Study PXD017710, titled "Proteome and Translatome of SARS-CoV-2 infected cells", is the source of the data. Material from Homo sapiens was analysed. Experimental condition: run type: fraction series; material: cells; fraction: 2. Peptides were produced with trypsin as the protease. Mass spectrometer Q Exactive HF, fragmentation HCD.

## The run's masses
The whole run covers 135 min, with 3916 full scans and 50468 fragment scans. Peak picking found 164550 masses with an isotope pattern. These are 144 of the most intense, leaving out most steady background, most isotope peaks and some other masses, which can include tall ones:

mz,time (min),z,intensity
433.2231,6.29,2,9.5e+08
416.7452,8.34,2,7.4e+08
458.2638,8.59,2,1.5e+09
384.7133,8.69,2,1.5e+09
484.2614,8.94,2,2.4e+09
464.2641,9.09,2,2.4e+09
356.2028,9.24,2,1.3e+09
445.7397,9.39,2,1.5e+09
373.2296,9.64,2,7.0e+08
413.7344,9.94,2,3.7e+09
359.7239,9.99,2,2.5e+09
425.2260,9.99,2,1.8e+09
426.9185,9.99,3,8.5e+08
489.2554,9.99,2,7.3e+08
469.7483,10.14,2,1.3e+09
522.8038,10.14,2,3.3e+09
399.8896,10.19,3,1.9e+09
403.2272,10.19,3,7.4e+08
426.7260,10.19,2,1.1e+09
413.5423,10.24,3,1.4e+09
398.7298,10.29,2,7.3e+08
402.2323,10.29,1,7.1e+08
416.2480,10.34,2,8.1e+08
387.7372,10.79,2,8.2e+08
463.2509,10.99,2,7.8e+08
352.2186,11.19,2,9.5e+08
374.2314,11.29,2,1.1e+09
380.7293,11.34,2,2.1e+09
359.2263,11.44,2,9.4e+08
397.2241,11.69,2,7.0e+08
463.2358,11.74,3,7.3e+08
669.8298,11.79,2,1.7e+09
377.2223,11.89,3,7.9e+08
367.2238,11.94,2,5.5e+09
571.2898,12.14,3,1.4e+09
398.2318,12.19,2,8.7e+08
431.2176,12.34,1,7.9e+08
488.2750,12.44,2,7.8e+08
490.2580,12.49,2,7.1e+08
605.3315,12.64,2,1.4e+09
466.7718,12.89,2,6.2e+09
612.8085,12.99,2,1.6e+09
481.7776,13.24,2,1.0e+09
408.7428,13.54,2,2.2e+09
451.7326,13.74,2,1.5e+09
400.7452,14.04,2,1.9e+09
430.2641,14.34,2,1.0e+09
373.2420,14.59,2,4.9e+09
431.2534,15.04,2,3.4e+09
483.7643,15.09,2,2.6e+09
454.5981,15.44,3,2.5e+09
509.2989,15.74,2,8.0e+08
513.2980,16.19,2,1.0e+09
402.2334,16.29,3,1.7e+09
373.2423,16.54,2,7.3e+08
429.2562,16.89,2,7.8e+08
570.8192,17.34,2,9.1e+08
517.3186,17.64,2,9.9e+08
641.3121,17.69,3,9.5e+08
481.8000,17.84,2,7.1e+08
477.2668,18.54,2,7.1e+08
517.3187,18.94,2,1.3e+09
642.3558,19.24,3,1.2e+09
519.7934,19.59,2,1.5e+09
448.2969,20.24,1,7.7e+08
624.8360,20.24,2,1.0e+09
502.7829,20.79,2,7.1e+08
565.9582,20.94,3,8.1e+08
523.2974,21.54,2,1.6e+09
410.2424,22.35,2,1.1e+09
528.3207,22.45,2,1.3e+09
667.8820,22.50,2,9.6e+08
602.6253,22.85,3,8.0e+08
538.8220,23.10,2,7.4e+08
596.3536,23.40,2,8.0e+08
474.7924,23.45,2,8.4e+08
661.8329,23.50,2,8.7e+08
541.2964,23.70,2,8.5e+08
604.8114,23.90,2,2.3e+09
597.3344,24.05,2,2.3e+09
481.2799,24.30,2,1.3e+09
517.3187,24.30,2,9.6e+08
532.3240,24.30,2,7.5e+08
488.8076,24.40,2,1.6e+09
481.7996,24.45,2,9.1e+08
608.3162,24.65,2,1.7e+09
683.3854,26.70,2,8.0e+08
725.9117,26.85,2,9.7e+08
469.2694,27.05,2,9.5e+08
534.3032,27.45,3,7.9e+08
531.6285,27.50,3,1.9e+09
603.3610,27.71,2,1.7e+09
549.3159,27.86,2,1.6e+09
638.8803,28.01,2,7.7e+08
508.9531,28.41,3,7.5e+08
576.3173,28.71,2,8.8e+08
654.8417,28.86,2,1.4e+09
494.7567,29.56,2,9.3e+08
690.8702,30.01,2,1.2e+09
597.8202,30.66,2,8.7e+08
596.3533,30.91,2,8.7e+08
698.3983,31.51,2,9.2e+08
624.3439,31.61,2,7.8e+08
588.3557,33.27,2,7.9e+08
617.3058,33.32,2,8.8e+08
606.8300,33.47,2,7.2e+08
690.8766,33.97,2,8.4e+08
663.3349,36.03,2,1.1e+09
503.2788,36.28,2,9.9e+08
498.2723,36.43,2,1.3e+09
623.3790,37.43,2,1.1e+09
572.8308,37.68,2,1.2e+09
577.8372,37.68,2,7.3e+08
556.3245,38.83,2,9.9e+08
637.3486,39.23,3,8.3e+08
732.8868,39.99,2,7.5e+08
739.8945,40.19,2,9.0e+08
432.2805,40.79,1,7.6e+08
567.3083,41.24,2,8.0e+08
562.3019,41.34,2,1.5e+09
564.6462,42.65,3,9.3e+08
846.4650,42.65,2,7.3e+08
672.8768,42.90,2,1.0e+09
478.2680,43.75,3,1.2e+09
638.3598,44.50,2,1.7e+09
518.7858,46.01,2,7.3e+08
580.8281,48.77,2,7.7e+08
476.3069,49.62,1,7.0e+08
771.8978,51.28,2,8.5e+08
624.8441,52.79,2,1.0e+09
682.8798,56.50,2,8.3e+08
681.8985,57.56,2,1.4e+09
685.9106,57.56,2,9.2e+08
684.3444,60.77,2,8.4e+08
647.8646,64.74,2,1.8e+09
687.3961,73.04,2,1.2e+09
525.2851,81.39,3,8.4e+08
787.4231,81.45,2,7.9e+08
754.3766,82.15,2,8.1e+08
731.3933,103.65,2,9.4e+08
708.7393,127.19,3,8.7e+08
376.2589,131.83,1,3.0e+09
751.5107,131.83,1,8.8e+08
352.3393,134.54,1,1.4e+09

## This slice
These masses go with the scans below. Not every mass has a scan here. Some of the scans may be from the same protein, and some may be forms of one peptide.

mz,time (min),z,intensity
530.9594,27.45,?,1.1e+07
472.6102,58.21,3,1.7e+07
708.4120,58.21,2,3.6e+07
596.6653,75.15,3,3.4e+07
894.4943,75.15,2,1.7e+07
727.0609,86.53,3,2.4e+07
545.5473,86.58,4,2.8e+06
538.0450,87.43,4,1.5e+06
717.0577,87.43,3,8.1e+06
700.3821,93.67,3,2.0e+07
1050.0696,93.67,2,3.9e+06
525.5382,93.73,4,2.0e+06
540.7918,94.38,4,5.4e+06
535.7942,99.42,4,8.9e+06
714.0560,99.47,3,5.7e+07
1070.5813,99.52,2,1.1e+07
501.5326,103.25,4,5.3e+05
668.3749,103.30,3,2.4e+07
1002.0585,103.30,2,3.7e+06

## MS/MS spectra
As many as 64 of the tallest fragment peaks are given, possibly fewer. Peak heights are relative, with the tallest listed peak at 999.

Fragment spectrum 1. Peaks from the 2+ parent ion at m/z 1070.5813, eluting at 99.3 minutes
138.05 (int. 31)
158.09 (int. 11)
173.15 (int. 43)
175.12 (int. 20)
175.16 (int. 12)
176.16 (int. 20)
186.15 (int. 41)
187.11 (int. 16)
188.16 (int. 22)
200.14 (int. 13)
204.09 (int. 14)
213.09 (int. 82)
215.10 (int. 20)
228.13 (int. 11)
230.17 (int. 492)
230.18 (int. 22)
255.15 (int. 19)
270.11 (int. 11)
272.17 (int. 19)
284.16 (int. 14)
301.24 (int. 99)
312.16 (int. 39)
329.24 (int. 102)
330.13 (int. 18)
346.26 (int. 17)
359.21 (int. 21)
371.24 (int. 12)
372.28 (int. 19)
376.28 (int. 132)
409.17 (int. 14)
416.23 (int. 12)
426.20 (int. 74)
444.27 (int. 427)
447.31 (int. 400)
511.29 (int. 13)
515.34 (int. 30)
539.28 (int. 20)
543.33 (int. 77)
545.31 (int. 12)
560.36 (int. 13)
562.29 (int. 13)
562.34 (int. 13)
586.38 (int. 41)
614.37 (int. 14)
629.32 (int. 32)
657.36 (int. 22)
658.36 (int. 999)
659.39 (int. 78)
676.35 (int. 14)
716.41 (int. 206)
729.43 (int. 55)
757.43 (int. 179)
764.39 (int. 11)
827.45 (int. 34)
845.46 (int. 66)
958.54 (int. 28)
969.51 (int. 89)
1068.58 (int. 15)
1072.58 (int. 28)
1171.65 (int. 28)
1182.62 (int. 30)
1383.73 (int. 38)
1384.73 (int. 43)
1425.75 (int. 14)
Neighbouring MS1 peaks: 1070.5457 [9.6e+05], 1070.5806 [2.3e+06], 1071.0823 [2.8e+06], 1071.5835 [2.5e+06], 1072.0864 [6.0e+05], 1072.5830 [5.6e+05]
Plausible peptides:
#1 (+229.16)-VDVDVPDVNIEGPDAK(+229.16) [99%]
Peaks accounted for: 376.28 -> y1; 447.31 -> y2; 562.34 -> y3; 659.39 -> y4; 716.41 -> y5; 845.46 -> y6; 958.54 -> y7; 1072.58 -> y8; 1171.65 -> y9; 1383.73 -> y11; 329.24 -> b1; 444.27 -> b2; 543.33 -> b3; 658.36 -> b4; 757.43 -> b5; 969.51 -> b7; 1068.58 -> b8; 1182.62 -> b9; 545.31 -> y3-NH3; 827.45 -> y6-H2O; 301.24 -> a1; 515.34 -> a3; 729.43 -> a5; 187.11 -> int(DV-CO); 200.14 -> int(NI-CO); 213.09 -> int(PD); 215.10 -> int(DV); 228.13 -> int(NI); 270.11 -> int(GPD); 312.16 -> int(DVP); 330.13 -> int(DVD); 426.20 -> int(PDVN); 539.28 -> int(PDVNI); 230.17 -> intact tag; 1384.73 -> y11 isotope

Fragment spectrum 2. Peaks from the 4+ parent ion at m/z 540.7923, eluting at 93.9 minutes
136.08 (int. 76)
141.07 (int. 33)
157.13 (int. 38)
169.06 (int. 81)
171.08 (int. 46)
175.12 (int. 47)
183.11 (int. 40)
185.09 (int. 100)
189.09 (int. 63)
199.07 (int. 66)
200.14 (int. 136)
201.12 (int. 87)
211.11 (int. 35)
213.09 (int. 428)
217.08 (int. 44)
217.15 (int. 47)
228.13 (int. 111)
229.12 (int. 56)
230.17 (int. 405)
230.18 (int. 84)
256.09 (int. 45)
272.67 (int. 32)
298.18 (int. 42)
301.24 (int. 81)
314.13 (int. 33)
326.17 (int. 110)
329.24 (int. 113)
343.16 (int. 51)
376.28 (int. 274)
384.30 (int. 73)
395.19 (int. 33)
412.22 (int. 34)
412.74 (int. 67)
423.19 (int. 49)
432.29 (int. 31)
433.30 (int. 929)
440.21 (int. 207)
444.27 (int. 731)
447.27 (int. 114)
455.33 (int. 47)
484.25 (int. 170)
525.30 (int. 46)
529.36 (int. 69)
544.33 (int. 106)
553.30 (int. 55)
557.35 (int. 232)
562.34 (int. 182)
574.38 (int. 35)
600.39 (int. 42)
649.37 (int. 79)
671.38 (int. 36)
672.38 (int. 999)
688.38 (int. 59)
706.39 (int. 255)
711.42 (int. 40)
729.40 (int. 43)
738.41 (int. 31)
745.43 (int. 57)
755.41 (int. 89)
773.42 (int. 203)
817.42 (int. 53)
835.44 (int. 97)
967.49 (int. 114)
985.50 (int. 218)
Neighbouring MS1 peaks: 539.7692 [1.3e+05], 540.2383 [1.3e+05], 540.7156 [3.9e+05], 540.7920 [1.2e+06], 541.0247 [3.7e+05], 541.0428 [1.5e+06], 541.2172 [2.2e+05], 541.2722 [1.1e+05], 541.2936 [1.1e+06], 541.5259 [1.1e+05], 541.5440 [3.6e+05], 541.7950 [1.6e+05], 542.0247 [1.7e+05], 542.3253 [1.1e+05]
Plausible peptides:
#1 (+229.16)-VDIDTPDINIEGSEGK(+229.16) [99%]
Peaks accounted for: 376.28 -> y1; 433.30 -> y2; 217.15 -> y2++; 562.34 -> y3; 649.37 -> y4; 706.39 -> y5; 835.44 -> y6; 329.24 -> b1; 444.27 -> b2; 557.35 -> b3; 672.38 -> b4; 773.42 -> b5; 985.50 -> b7; 544.33 -> y3-H2O; 272.67 -> y3-H2O++; 688.38 -> y5-H2O; 817.42 -> y6-H2O; 755.41 -> b5-H2O; 967.49 -> b7-H2O; 301.24 -> a1; 529.36 -> a3; 745.43 -> a5; 185.09 -> int(PD-CO); 189.09 -> int(DT-CO); 199.07 -> int(DT-H2O); 200.14 -> int(IN-CO); 201.12 -> int(DI-CO); 213.09 -> int(PD); 217.08 -> int(DT); 228.13 -> int(IN); 229.12 -> int(DI); 314.13 -> int(DTP); 326.17 -> int(PDI); 343.16 -> int(DIN); 440.21 -> int(PDIN); 553.30 -> int(PDINI); 230.17 -> intact tag

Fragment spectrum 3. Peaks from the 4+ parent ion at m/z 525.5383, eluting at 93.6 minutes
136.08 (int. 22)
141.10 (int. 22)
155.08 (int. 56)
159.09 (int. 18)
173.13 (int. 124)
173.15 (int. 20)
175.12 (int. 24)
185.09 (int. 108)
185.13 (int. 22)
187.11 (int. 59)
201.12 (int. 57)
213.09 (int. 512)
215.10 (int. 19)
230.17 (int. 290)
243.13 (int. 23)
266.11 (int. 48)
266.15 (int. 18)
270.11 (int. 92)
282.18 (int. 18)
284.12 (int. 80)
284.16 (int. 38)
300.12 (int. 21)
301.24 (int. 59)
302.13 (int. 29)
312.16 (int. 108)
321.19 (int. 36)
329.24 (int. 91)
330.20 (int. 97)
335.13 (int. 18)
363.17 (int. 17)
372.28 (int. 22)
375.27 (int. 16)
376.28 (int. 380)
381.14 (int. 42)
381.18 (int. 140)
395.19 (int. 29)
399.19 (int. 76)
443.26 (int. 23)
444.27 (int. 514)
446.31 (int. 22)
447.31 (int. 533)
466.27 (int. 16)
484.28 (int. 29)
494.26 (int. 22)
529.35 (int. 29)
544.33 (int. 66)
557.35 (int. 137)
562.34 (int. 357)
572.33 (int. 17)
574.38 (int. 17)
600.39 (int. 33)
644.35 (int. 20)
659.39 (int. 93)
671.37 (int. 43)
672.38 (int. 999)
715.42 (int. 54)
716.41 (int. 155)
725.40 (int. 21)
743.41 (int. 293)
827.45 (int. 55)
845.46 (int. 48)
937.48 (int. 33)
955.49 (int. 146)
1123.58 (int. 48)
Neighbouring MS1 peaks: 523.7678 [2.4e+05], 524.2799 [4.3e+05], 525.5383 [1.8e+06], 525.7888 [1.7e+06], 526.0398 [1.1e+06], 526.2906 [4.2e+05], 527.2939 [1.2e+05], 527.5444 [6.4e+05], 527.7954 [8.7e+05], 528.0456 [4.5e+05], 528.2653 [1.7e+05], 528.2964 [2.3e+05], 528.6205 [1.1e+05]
Plausible peptides:
#1 (+229.16)-VDIDAPDVSIEGPDAK(+229.16) [99%]
Peaks accounted for: 376.28 -> y1; 447.31 -> y2; 562.34 -> y3; 659.39 -> y4; 330.20 -> y4++; 716.41 -> y5; 845.46 -> y6; 329.24 -> b1; 444.27 -> b2; 557.35 -> b3; 672.38 -> b4; 743.41 -> b5; 955.49 -> b7; 544.33 -> y3-H2O; 321.19 -> y4-H2O++; 827.45 -> y6-H2O; 725.40 -> b5-H2O; 937.48 -> b7-H2O; 1123.58 -> b9-H2O; 301.24 -> a1; 529.35 -> a3; 715.42 -> a5; 155.08 -> int(GP); 173.13 -> int(SI-CO); 185.09 -> int(PD-CO); 187.11 -> int(VS); 201.12 -> int(SI); 213.09 -> int(PD); 215.10 -> int(DV); 243.13 -> int(IE); 270.11 -> int(GPD); 284.12 -> int(DAP); 302.13 -> int(DVS); 312.16 -> int(PDV); 399.19 -> int(PDVS); 230.17 -> intact tag

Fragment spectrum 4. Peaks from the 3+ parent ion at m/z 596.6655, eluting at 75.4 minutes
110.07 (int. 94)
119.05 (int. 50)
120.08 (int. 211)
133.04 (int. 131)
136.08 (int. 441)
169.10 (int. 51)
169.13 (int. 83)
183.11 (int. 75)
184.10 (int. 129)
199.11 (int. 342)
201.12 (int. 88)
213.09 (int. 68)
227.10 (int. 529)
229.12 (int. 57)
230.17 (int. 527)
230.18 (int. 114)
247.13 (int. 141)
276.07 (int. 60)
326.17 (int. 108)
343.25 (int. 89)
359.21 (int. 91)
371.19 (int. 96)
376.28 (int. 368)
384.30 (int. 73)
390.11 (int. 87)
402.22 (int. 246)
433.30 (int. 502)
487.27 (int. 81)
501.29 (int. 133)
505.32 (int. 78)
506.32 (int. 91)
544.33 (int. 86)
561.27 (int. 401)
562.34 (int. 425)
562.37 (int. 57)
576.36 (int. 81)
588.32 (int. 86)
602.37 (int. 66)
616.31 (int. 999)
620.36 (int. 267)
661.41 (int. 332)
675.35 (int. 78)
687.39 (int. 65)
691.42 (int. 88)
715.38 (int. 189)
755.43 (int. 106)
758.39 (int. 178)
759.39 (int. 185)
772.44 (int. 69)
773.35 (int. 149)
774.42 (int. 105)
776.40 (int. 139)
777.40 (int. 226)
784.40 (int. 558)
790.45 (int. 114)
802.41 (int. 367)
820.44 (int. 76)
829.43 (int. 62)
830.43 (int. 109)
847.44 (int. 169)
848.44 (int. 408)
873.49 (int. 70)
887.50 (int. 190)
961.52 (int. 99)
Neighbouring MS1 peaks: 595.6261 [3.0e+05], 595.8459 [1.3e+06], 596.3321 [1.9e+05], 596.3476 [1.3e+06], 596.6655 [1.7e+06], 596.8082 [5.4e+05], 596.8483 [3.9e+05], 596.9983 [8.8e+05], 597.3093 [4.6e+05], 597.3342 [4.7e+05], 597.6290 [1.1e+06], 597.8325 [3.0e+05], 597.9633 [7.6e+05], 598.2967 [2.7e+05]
Plausible peptides:
#1 (+229.16)-GDVDVSVPEVEGK(+229.16) [99%]
Peaks accounted for: 376.28 -> y1; 433.30 -> y2; 562.34 -> y3; 661.41 -> y4; 790.45 -> y5; 887.50 -> y6; 402.22 -> b2; 501.29 -> b3; 616.31 -> b4; 715.38 -> b5; 802.41 -> b6; 544.33 -> y3-H2O; 772.44 -> y5-H2O; 784.40 -> b6-H2O; 588.32 -> a4; 687.39 -> a5; 774.42 -> a6; 326.17 -> int(VPE); 230.17 -> intact tag

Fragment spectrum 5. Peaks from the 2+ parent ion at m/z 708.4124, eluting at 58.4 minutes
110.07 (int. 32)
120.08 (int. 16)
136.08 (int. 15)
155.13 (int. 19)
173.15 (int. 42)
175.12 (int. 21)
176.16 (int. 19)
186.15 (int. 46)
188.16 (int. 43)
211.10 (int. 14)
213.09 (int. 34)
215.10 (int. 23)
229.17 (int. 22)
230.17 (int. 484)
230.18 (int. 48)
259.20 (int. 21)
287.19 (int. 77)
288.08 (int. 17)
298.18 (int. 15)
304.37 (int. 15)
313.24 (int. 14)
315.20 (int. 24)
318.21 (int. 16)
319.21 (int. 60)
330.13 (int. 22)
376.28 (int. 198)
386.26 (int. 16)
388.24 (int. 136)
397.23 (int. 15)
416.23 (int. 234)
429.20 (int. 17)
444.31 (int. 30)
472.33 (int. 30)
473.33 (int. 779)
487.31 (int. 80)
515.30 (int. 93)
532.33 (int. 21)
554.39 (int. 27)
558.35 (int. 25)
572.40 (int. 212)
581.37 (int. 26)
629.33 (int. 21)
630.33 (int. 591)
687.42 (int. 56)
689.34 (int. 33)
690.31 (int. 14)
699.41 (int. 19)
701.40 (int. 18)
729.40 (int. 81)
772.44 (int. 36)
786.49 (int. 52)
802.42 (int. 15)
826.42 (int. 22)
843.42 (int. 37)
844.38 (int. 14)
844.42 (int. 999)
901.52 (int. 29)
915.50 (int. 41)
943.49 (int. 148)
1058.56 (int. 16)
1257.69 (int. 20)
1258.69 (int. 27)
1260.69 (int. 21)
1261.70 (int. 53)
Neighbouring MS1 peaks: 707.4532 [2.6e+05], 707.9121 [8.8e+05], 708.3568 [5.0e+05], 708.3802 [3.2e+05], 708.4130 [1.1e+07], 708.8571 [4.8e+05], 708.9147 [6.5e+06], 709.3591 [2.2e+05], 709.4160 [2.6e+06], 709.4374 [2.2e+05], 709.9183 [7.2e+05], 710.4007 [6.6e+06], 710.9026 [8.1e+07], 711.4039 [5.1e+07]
Plausible peptides:
#1 (+229.16)-GEVDVDVPK(+229.16) [99%]
Peaks accounted for: 376.28 -> y1; 473.33 -> y2; 572.40 -> y3; 687.42 -> y4; 786.49 -> y5; 901.52 -> y6; 287.19 -> b1; 416.23 -> b2; 515.30 -> b3; 630.33 -> b4; 729.40 -> b5; 844.42 -> b6; 943.49 -> b7; 554.39 -> y3-H2O; 826.42 -> b6-H2O; 259.20 -> a1; 388.24 -> a2; 487.31 -> a3; 701.40 -> a5; 915.50 -> a7; 699.41 -> precursor-H2O++; 215.10 -> int(VD); 330.13 -> int(DVD); 429.20 -> int(VDVD); 230.17 -> intact tag

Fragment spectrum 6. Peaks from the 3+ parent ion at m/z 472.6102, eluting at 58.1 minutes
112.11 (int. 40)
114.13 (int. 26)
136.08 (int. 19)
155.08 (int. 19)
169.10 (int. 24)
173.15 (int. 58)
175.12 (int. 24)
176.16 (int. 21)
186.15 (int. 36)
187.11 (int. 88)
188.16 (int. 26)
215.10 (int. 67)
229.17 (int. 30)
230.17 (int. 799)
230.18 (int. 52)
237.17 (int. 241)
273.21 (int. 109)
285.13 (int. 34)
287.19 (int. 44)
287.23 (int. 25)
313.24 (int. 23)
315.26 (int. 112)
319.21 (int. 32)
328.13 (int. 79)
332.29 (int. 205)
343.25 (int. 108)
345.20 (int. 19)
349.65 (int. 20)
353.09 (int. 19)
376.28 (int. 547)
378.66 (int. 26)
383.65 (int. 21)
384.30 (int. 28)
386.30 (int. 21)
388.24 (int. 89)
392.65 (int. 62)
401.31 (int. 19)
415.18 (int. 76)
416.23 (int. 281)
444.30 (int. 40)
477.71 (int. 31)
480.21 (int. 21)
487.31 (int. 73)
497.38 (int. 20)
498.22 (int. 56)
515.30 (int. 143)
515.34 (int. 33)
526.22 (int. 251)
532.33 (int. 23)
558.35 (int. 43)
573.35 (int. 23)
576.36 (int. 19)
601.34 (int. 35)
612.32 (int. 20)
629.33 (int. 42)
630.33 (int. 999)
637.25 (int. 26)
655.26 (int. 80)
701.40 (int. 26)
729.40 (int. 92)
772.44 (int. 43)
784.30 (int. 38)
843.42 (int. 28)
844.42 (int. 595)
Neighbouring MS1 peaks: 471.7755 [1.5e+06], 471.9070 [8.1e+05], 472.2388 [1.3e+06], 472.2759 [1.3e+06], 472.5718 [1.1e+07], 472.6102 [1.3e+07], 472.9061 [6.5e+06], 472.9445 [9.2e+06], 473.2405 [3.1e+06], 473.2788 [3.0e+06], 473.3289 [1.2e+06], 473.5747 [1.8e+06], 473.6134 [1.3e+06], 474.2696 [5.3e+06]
The same neutral mass as scan 5, at another charge and at about the same time. The peaks in common include that scan's b1, b2, b3, b4, b5, b6 and y1.
Plausible peptides:
#1 (+229.16)-GEVDVDVPK(+229.16) [99%]
Peaks accounted for: 376.28 -> y1; 237.17 -> y2++; 287.19 -> b1; 416.23 -> b2; 515.30 -> b3; 630.33 -> b4; 729.40 -> b5; 844.42 -> b6; 612.32 -> b4-H2O; 388.24 -> a2; 487.31 -> a3; 701.40 -> a5; 187.11 -> int(VD-CO); 215.10 -> int(VD); 230.17 -> intact tag

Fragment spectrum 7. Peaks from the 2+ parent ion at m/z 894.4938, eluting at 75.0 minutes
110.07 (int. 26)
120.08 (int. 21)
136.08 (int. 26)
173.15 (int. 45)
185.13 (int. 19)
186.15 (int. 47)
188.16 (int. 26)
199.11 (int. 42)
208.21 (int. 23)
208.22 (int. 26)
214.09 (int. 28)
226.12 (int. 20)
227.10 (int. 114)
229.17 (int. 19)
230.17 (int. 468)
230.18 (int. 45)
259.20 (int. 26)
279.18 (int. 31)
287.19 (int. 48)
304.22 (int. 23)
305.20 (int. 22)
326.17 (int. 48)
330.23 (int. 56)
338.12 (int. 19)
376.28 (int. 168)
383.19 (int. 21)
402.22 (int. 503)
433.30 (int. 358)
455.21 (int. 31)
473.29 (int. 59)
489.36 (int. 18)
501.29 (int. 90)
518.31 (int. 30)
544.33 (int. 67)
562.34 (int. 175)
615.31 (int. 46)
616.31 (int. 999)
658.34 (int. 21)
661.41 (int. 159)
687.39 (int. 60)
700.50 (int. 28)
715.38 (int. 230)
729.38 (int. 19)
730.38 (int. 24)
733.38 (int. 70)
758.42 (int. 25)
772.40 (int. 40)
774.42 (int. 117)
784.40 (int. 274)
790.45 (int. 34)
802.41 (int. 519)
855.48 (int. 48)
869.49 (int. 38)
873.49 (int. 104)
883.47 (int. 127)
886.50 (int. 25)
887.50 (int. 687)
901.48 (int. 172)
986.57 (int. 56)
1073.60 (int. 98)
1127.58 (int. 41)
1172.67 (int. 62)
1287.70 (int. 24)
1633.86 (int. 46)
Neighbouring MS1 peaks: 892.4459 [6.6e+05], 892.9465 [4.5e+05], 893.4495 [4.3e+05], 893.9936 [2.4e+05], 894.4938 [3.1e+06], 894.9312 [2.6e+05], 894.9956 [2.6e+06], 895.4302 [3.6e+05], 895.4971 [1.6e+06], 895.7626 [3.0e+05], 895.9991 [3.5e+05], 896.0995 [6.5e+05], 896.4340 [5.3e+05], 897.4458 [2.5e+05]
The same neutral mass as scan 4, at another charge and at about the same time. The peaks in common include scan 4's b5, b6, y1, y2, y3, y4, y5 and y6.
Plausible peptides:
#1 (+229.16)-GDVDVSVPEVEGK(+229.16) [99%]
Peaks accounted for: 376.28 -> y1; 433.30 -> y2; 562.34 -> y3; 661.41 -> y4; 790.45 -> y5; 887.50 -> y6; 986.57 -> y7; 1073.60 -> y8; 1172.67 -> y9; 1287.70 -> y10; 287.19 -> b1; 402.22 -> b2; 501.29 -> b3; 616.31 -> b4; 715.38 -> b5; 802.41 -> b6; 901.48 -> b7; 1127.58 -> b9; 544.33 -> y3-H2O; 869.49 -> y6-H2O; 784.40 -> b6-H2O; 883.47 -> b7-H2O; 259.20 -> a1; 473.29 -> a3; 687.39 -> a5; 774.42 -> a6; 873.49 -> a7; 199.11 -> int(PE-CO); 227.10 -> int(PE); 326.17 -> int(VPE); 455.21 -> int(PEVE); 230.17 -> intact tag

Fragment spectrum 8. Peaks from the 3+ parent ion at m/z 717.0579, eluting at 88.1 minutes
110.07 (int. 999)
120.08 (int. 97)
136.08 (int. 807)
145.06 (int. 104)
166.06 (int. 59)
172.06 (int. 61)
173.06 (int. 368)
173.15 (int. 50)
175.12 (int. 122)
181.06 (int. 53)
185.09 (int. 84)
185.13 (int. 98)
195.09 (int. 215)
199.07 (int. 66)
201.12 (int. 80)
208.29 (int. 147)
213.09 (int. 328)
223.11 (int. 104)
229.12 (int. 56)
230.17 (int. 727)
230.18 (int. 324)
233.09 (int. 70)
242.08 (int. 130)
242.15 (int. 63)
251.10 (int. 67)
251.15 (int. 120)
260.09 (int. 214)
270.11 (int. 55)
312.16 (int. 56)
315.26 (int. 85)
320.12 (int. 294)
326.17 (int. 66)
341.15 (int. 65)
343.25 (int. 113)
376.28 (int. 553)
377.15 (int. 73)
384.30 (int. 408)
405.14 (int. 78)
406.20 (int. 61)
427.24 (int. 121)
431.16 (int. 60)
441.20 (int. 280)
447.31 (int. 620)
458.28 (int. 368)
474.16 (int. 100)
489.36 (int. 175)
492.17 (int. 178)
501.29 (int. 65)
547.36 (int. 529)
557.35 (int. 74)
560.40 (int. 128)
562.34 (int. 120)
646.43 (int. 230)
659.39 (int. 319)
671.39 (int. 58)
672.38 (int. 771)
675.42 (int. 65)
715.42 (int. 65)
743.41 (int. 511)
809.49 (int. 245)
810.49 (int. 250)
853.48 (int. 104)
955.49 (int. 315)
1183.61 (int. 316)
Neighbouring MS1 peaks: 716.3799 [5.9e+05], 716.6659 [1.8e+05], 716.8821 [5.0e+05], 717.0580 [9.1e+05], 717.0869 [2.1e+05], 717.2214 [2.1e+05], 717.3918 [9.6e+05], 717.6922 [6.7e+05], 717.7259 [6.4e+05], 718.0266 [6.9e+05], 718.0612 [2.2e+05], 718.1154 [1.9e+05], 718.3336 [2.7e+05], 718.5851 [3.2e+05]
Plausible peptides:
#1 (+229.16)-IDVDAPDIDIHGPDAK(+229.16) [99%]
Peaks accounted for: 376.28 -> y1; 447.31 -> y2; 562.34 -> y3; 659.39 -> y4; 853.48 -> y6; 427.24 -> y6++; 343.25 -> b1; 458.28 -> b2; 557.35 -> b3; 672.38 -> b4; 743.41 -> b5; 955.49 -> b7; 1183.61 -> b9; 315.26 -> a1; 715.42 -> a5; 270.11 -> int(GPD); 326.17 -> int(PDI); 341.15 -> int(GPDA); 441.20 -> int(PDID); 110.07 -> H immonium; 230.17 -> intact tag

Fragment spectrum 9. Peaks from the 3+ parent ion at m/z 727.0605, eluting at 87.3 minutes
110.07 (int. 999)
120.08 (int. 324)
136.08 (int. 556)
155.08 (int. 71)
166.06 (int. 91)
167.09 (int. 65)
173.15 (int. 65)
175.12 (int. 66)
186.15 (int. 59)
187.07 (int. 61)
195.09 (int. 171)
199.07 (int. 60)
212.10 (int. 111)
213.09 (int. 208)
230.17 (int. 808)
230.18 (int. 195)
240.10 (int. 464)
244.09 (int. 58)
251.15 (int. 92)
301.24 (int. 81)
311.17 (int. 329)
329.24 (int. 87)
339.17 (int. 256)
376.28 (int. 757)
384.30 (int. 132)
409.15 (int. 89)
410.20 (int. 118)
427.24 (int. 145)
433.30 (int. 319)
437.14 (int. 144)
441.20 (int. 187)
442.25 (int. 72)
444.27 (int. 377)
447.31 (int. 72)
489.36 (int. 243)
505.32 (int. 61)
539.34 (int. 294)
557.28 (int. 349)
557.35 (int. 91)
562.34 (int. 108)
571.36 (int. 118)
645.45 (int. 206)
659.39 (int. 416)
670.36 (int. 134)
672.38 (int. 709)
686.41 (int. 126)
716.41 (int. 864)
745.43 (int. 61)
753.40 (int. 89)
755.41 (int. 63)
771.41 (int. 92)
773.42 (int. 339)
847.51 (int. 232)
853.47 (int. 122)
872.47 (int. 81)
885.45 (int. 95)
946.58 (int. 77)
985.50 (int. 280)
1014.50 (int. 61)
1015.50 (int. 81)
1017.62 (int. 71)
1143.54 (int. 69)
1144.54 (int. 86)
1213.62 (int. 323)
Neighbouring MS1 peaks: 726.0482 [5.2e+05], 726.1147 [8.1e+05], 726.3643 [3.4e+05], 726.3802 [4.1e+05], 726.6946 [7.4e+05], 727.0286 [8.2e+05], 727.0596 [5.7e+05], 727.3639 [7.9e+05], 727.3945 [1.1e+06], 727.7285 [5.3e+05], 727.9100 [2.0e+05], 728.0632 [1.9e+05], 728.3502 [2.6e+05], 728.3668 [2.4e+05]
Plausible peptides:
#1 (+229.16)-VDIDTPDIDIHGPEGK(+229.16) [99%]
Peaks accounted for: 376.28 -> y1; 433.30 -> y2; 562.34 -> y3; 659.39 -> y4; 716.41 -> y5; 853.47 -> y6; 427.24 -> y6++; 329.24 -> b1; 444.27 -> b2; 557.35 -> b3; 672.38 -> b4; 773.42 -> b5; 985.50 -> b7; 1213.62 -> b9; 539.34 -> b3-H2O; 755.41 -> b5-H2O; 301.24 -> a1; 745.43 -> a5; 155.08 -> int(GP); 167.09 -> int(HG-CO); 187.07 -> int(EG); 195.09 -> int(HG); 213.09 -> int(PD); 251.15 -> int(IH); 441.20 -> int(PDID); 110.07 -> H immonium; 230.17 -> intact tag

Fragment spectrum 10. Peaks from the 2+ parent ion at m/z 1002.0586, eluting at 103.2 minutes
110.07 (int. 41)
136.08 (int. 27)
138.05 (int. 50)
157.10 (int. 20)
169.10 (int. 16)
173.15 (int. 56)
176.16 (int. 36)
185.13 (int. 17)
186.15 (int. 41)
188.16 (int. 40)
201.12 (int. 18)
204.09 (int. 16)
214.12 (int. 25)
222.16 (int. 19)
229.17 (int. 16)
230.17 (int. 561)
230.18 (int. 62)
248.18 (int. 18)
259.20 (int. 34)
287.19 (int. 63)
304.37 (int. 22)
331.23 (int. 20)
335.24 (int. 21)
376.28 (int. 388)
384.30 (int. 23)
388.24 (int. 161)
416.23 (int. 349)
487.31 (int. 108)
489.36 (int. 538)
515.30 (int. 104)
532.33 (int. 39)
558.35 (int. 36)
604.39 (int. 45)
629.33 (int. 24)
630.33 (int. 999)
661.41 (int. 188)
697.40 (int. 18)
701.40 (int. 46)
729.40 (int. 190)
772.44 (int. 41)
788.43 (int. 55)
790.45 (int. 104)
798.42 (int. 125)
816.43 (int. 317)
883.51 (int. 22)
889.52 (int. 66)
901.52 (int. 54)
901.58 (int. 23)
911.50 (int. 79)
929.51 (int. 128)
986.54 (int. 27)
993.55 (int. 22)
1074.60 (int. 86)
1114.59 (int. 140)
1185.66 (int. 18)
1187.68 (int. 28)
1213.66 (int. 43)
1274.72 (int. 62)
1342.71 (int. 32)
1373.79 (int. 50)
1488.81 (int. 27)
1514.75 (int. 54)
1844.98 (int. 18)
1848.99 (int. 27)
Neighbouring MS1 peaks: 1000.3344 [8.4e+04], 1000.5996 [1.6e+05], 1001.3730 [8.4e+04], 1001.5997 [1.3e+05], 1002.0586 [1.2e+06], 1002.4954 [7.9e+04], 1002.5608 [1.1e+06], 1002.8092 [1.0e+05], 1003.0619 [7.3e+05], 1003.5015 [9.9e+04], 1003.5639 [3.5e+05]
Plausible peptides:
#1 (+229.16)-GEVDVSLANVEGDLK(+229.16) [99%]
Peaks accounted for: 376.28 -> y1; 489.36 -> y2; 604.39 -> y3; 661.41 -> y4; 790.45 -> y5; 889.52 -> y6; 1074.60 -> y8; 1187.68 -> y9; 1274.72 -> y10; 1373.79 -> y11; 1488.81 -> y12; 287.19 -> b1; 416.23 -> b2; 515.30 -> b3; 630.33 -> b4; 729.40 -> b5; 816.43 -> b6; 929.51 -> b7; 1114.59 -> b9; 1213.66 -> b10; 1342.71 -> b11; 1514.75 -> b13; 772.44 -> y5-H2O; 986.54 -> y7-NH3; 798.42 -> b6-H2O; 911.50 -> b7-H2O; 259.20 -> a1; 388.24 -> a2; 487.31 -> a3; 701.40 -> a5; 788.43 -> a6; 901.52 -> a7; 1185.66 -> a10; 993.55 -> precursor-NH3++; 185.13 -> int(LA); 201.12 -> int(SL); 214.12 -> int(NV); 230.17 -> intact tag

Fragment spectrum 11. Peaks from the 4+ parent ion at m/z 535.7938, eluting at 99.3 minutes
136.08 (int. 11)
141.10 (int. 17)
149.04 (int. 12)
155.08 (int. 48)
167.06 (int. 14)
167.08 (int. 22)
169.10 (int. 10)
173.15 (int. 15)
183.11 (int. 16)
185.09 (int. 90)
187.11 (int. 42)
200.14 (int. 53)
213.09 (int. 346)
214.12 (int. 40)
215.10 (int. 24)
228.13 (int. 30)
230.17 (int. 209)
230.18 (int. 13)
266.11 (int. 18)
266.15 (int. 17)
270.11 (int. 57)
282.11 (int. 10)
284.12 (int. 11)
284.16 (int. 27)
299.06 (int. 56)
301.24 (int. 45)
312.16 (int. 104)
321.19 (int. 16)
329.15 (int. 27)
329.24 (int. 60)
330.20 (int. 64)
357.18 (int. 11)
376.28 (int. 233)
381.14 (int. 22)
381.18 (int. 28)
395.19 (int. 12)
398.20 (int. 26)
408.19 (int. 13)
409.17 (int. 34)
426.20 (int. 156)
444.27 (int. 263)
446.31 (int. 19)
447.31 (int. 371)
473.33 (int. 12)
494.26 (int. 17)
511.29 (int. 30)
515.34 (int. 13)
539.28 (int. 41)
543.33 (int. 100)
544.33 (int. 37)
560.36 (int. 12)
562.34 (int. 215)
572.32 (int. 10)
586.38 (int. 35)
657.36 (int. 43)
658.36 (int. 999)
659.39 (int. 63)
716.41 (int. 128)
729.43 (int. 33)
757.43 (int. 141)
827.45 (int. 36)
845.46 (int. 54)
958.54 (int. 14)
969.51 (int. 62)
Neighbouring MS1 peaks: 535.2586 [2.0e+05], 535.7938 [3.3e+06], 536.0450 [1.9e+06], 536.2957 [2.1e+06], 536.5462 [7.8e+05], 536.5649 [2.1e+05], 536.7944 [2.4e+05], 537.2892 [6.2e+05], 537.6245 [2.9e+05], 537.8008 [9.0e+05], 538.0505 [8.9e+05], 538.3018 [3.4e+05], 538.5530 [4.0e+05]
The same neutral mass as scan 1, at another charge and at about the same time. Recurring here: that scan's b7, y1, y2, y3, y4, y5, y6 and y7.
Plausible peptides:
#1 (+229.16)-VDVDVPDVNIEGPDAK(+229.16) [99%]
Peaks accounted for: 376.28 -> y1; 447.31 -> y2; 562.34 -> y3; 659.39 -> y4; 330.20 -> y4++; 716.41 -> y5; 845.46 -> y6; 958.54 -> y7; 329.24 -> b1; 444.27 -> b2; 543.33 -> b3; 658.36 -> b4; 757.43 -> b5; 969.51 -> b7; 544.33 -> y3-H2O; 321.19 -> y4-H2O++; 827.45 -> y6-H2O; 301.24 -> a1; 515.34 -> a3; 729.43 -> a5; 155.08 -> int(GP); 185.09 -> int(PD-CO); 187.11 -> int(DV-CO); 200.14 -> int(NI-CO); 213.09 -> int(PD); 214.12 -> int(VN); 215.10 -> int(DV); 228.13 -> int(NI); 266.11 -> int(EGP-H2O); 270.11 -> int(GPD); 284.12 -> int(EGP); 312.16 -> int(DVP); 329.15 -> int(DVN); 357.18 -> int(NIE); 426.20 -> int(PDVN); 539.28 -> int(PDVNI); 230.17 -> intact tag

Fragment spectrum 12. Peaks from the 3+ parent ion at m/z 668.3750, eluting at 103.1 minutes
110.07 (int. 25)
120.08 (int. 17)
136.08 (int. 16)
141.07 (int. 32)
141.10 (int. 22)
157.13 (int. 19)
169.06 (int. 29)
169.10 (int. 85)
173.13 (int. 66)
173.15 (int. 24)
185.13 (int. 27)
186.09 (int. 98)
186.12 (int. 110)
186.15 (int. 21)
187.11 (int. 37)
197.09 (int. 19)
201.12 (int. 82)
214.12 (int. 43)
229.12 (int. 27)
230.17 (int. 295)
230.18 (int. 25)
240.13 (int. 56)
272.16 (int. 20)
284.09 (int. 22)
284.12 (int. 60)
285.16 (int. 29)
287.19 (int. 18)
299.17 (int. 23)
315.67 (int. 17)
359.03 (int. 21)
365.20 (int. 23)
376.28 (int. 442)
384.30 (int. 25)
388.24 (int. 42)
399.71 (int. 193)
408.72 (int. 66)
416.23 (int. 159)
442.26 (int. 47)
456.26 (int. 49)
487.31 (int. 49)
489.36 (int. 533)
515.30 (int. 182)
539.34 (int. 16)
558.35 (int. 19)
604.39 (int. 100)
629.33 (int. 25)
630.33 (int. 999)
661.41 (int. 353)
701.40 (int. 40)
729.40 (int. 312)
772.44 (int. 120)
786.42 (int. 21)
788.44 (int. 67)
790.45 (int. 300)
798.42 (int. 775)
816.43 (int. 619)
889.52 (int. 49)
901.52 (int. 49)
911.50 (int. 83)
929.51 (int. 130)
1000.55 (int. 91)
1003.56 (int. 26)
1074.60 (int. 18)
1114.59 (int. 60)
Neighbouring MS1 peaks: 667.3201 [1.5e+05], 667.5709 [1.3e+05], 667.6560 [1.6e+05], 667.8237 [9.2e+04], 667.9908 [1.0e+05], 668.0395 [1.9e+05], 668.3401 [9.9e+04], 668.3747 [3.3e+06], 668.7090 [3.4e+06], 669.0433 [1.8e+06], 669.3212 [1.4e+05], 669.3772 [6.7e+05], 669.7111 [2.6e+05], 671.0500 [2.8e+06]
Same neutral mass as scan 10, at another charge and at about the same time. Recurring here: that scan's b9, y1, y2, y3, y4, y5, y6 and y8.
Plausible peptides:
#1 (+229.16)-GEVDVSLANVEGDLK(+229.16) [99%]
Peaks accounted for: 376.28 -> y1; 489.36 -> y2; 604.39 -> y3; 661.41 -> y4; 790.45 -> y5; 889.52 -> y6; 1003.56 -> y7; 1074.60 -> y8; 287.19 -> b1; 416.23 -> b2; 515.30 -> b3; 630.33 -> b4; 729.40 -> b5; 816.43 -> b6; 929.51 -> b7; 1000.55 -> b8; 1114.59 -> b9; 772.44 -> y5-H2O; 798.42 -> b6-H2O; 911.50 -> b7-H2O; 388.24 -> a2; 487.31 -> a3; 701.40 -> a5; 788.44 -> a6; 901.52 -> a7; 157.13 -> int(LA-CO); 169.10 -> int(VS-H2O); 173.13 -> int(SL-CO); 185.13 -> int(LA); 186.09 -> int(AN); 186.12 -> int(NV-CO); 187.11 -> int(VS); 201.12 -> int(SL); 214.12 -> int(NV); 229.12 -> int(EV); 272.16 -> int(SLA); 285.16 -> int(ANV); 299.17 -> int(LAN); 230.17 -> intact tag

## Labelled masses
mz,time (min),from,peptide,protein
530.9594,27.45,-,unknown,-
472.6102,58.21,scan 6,(+229.16)-GEVDVDVPK(+229.16),AHNAK
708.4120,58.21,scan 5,(+229.16)-GEVDVDVPK(+229.16),AHNAK
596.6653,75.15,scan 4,(+229.16)-GDVDVSVPEVEGK(+229.16),AHNAK
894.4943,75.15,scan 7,(+229.16)-GDVDVSVPEVEGK(+229.16),AHNAK
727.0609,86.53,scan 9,(+229.16)-VDIDTPDIDIHGPEGK(+229.16),AHNAK
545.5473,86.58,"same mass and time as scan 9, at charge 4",(+229.16)-VDIDTPDIDIHGPEGK(+229.16),AHNAK
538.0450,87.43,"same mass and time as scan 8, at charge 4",(+229.16)-IDVDAPDIDIHGPDAK(+229.16),AHNAK
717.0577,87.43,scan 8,(+229.16)-IDVDAPDIDIHGPDAK(+229.16),AHNAK
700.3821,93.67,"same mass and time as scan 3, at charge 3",(+229.16)-VDIDAPDVSIEGPDAK(+229.16),AHNAK
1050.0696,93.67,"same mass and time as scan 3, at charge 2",(+229.16)-VDIDAPDVSIEGPDAK(+229.16),AHNAK
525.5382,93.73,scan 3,(+229.16)-VDIDAPDVSIEGPDAK(+229.16),AHNAK
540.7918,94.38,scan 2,(+229.16)-VDIDTPDINIEGSEGK(+229.16),AHNAK
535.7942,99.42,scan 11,(+229.16)-VDVDVPDVNIEGPDAK(+229.16),AHNAK
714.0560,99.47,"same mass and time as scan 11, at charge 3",(+229.16)-VDVDVPDVNIEGPDAK(+229.16),AHNAK
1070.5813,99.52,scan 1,(+229.16)-VDVDVPDVNIEGPDAK(+229.16),AHNAK
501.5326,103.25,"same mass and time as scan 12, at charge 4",(+229.16)-GEVDVSLANVEGDLK(+229.16),AHNAK
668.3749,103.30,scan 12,(+229.16)-GEVDVSLANVEGDLK(+229.16),AHNAK
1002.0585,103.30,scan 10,(+229.16)-GEVDVSLANVEGDLK(+229.16),AHNAK

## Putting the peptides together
- Scans 1, 2, 3, 4, 5, 6, 7, 8, 9, 10, 11 and 12: 8 peptides of Neuroblast differentiation-associated protein AHNAK (AHNAK, Q09666). These scans cover residues 2402-2410, 2469-2481, 3186-3201, 3235-3249, 3260-3275, 3712-3727, 4096-4111 and 4352-4367 of its 5890 residues.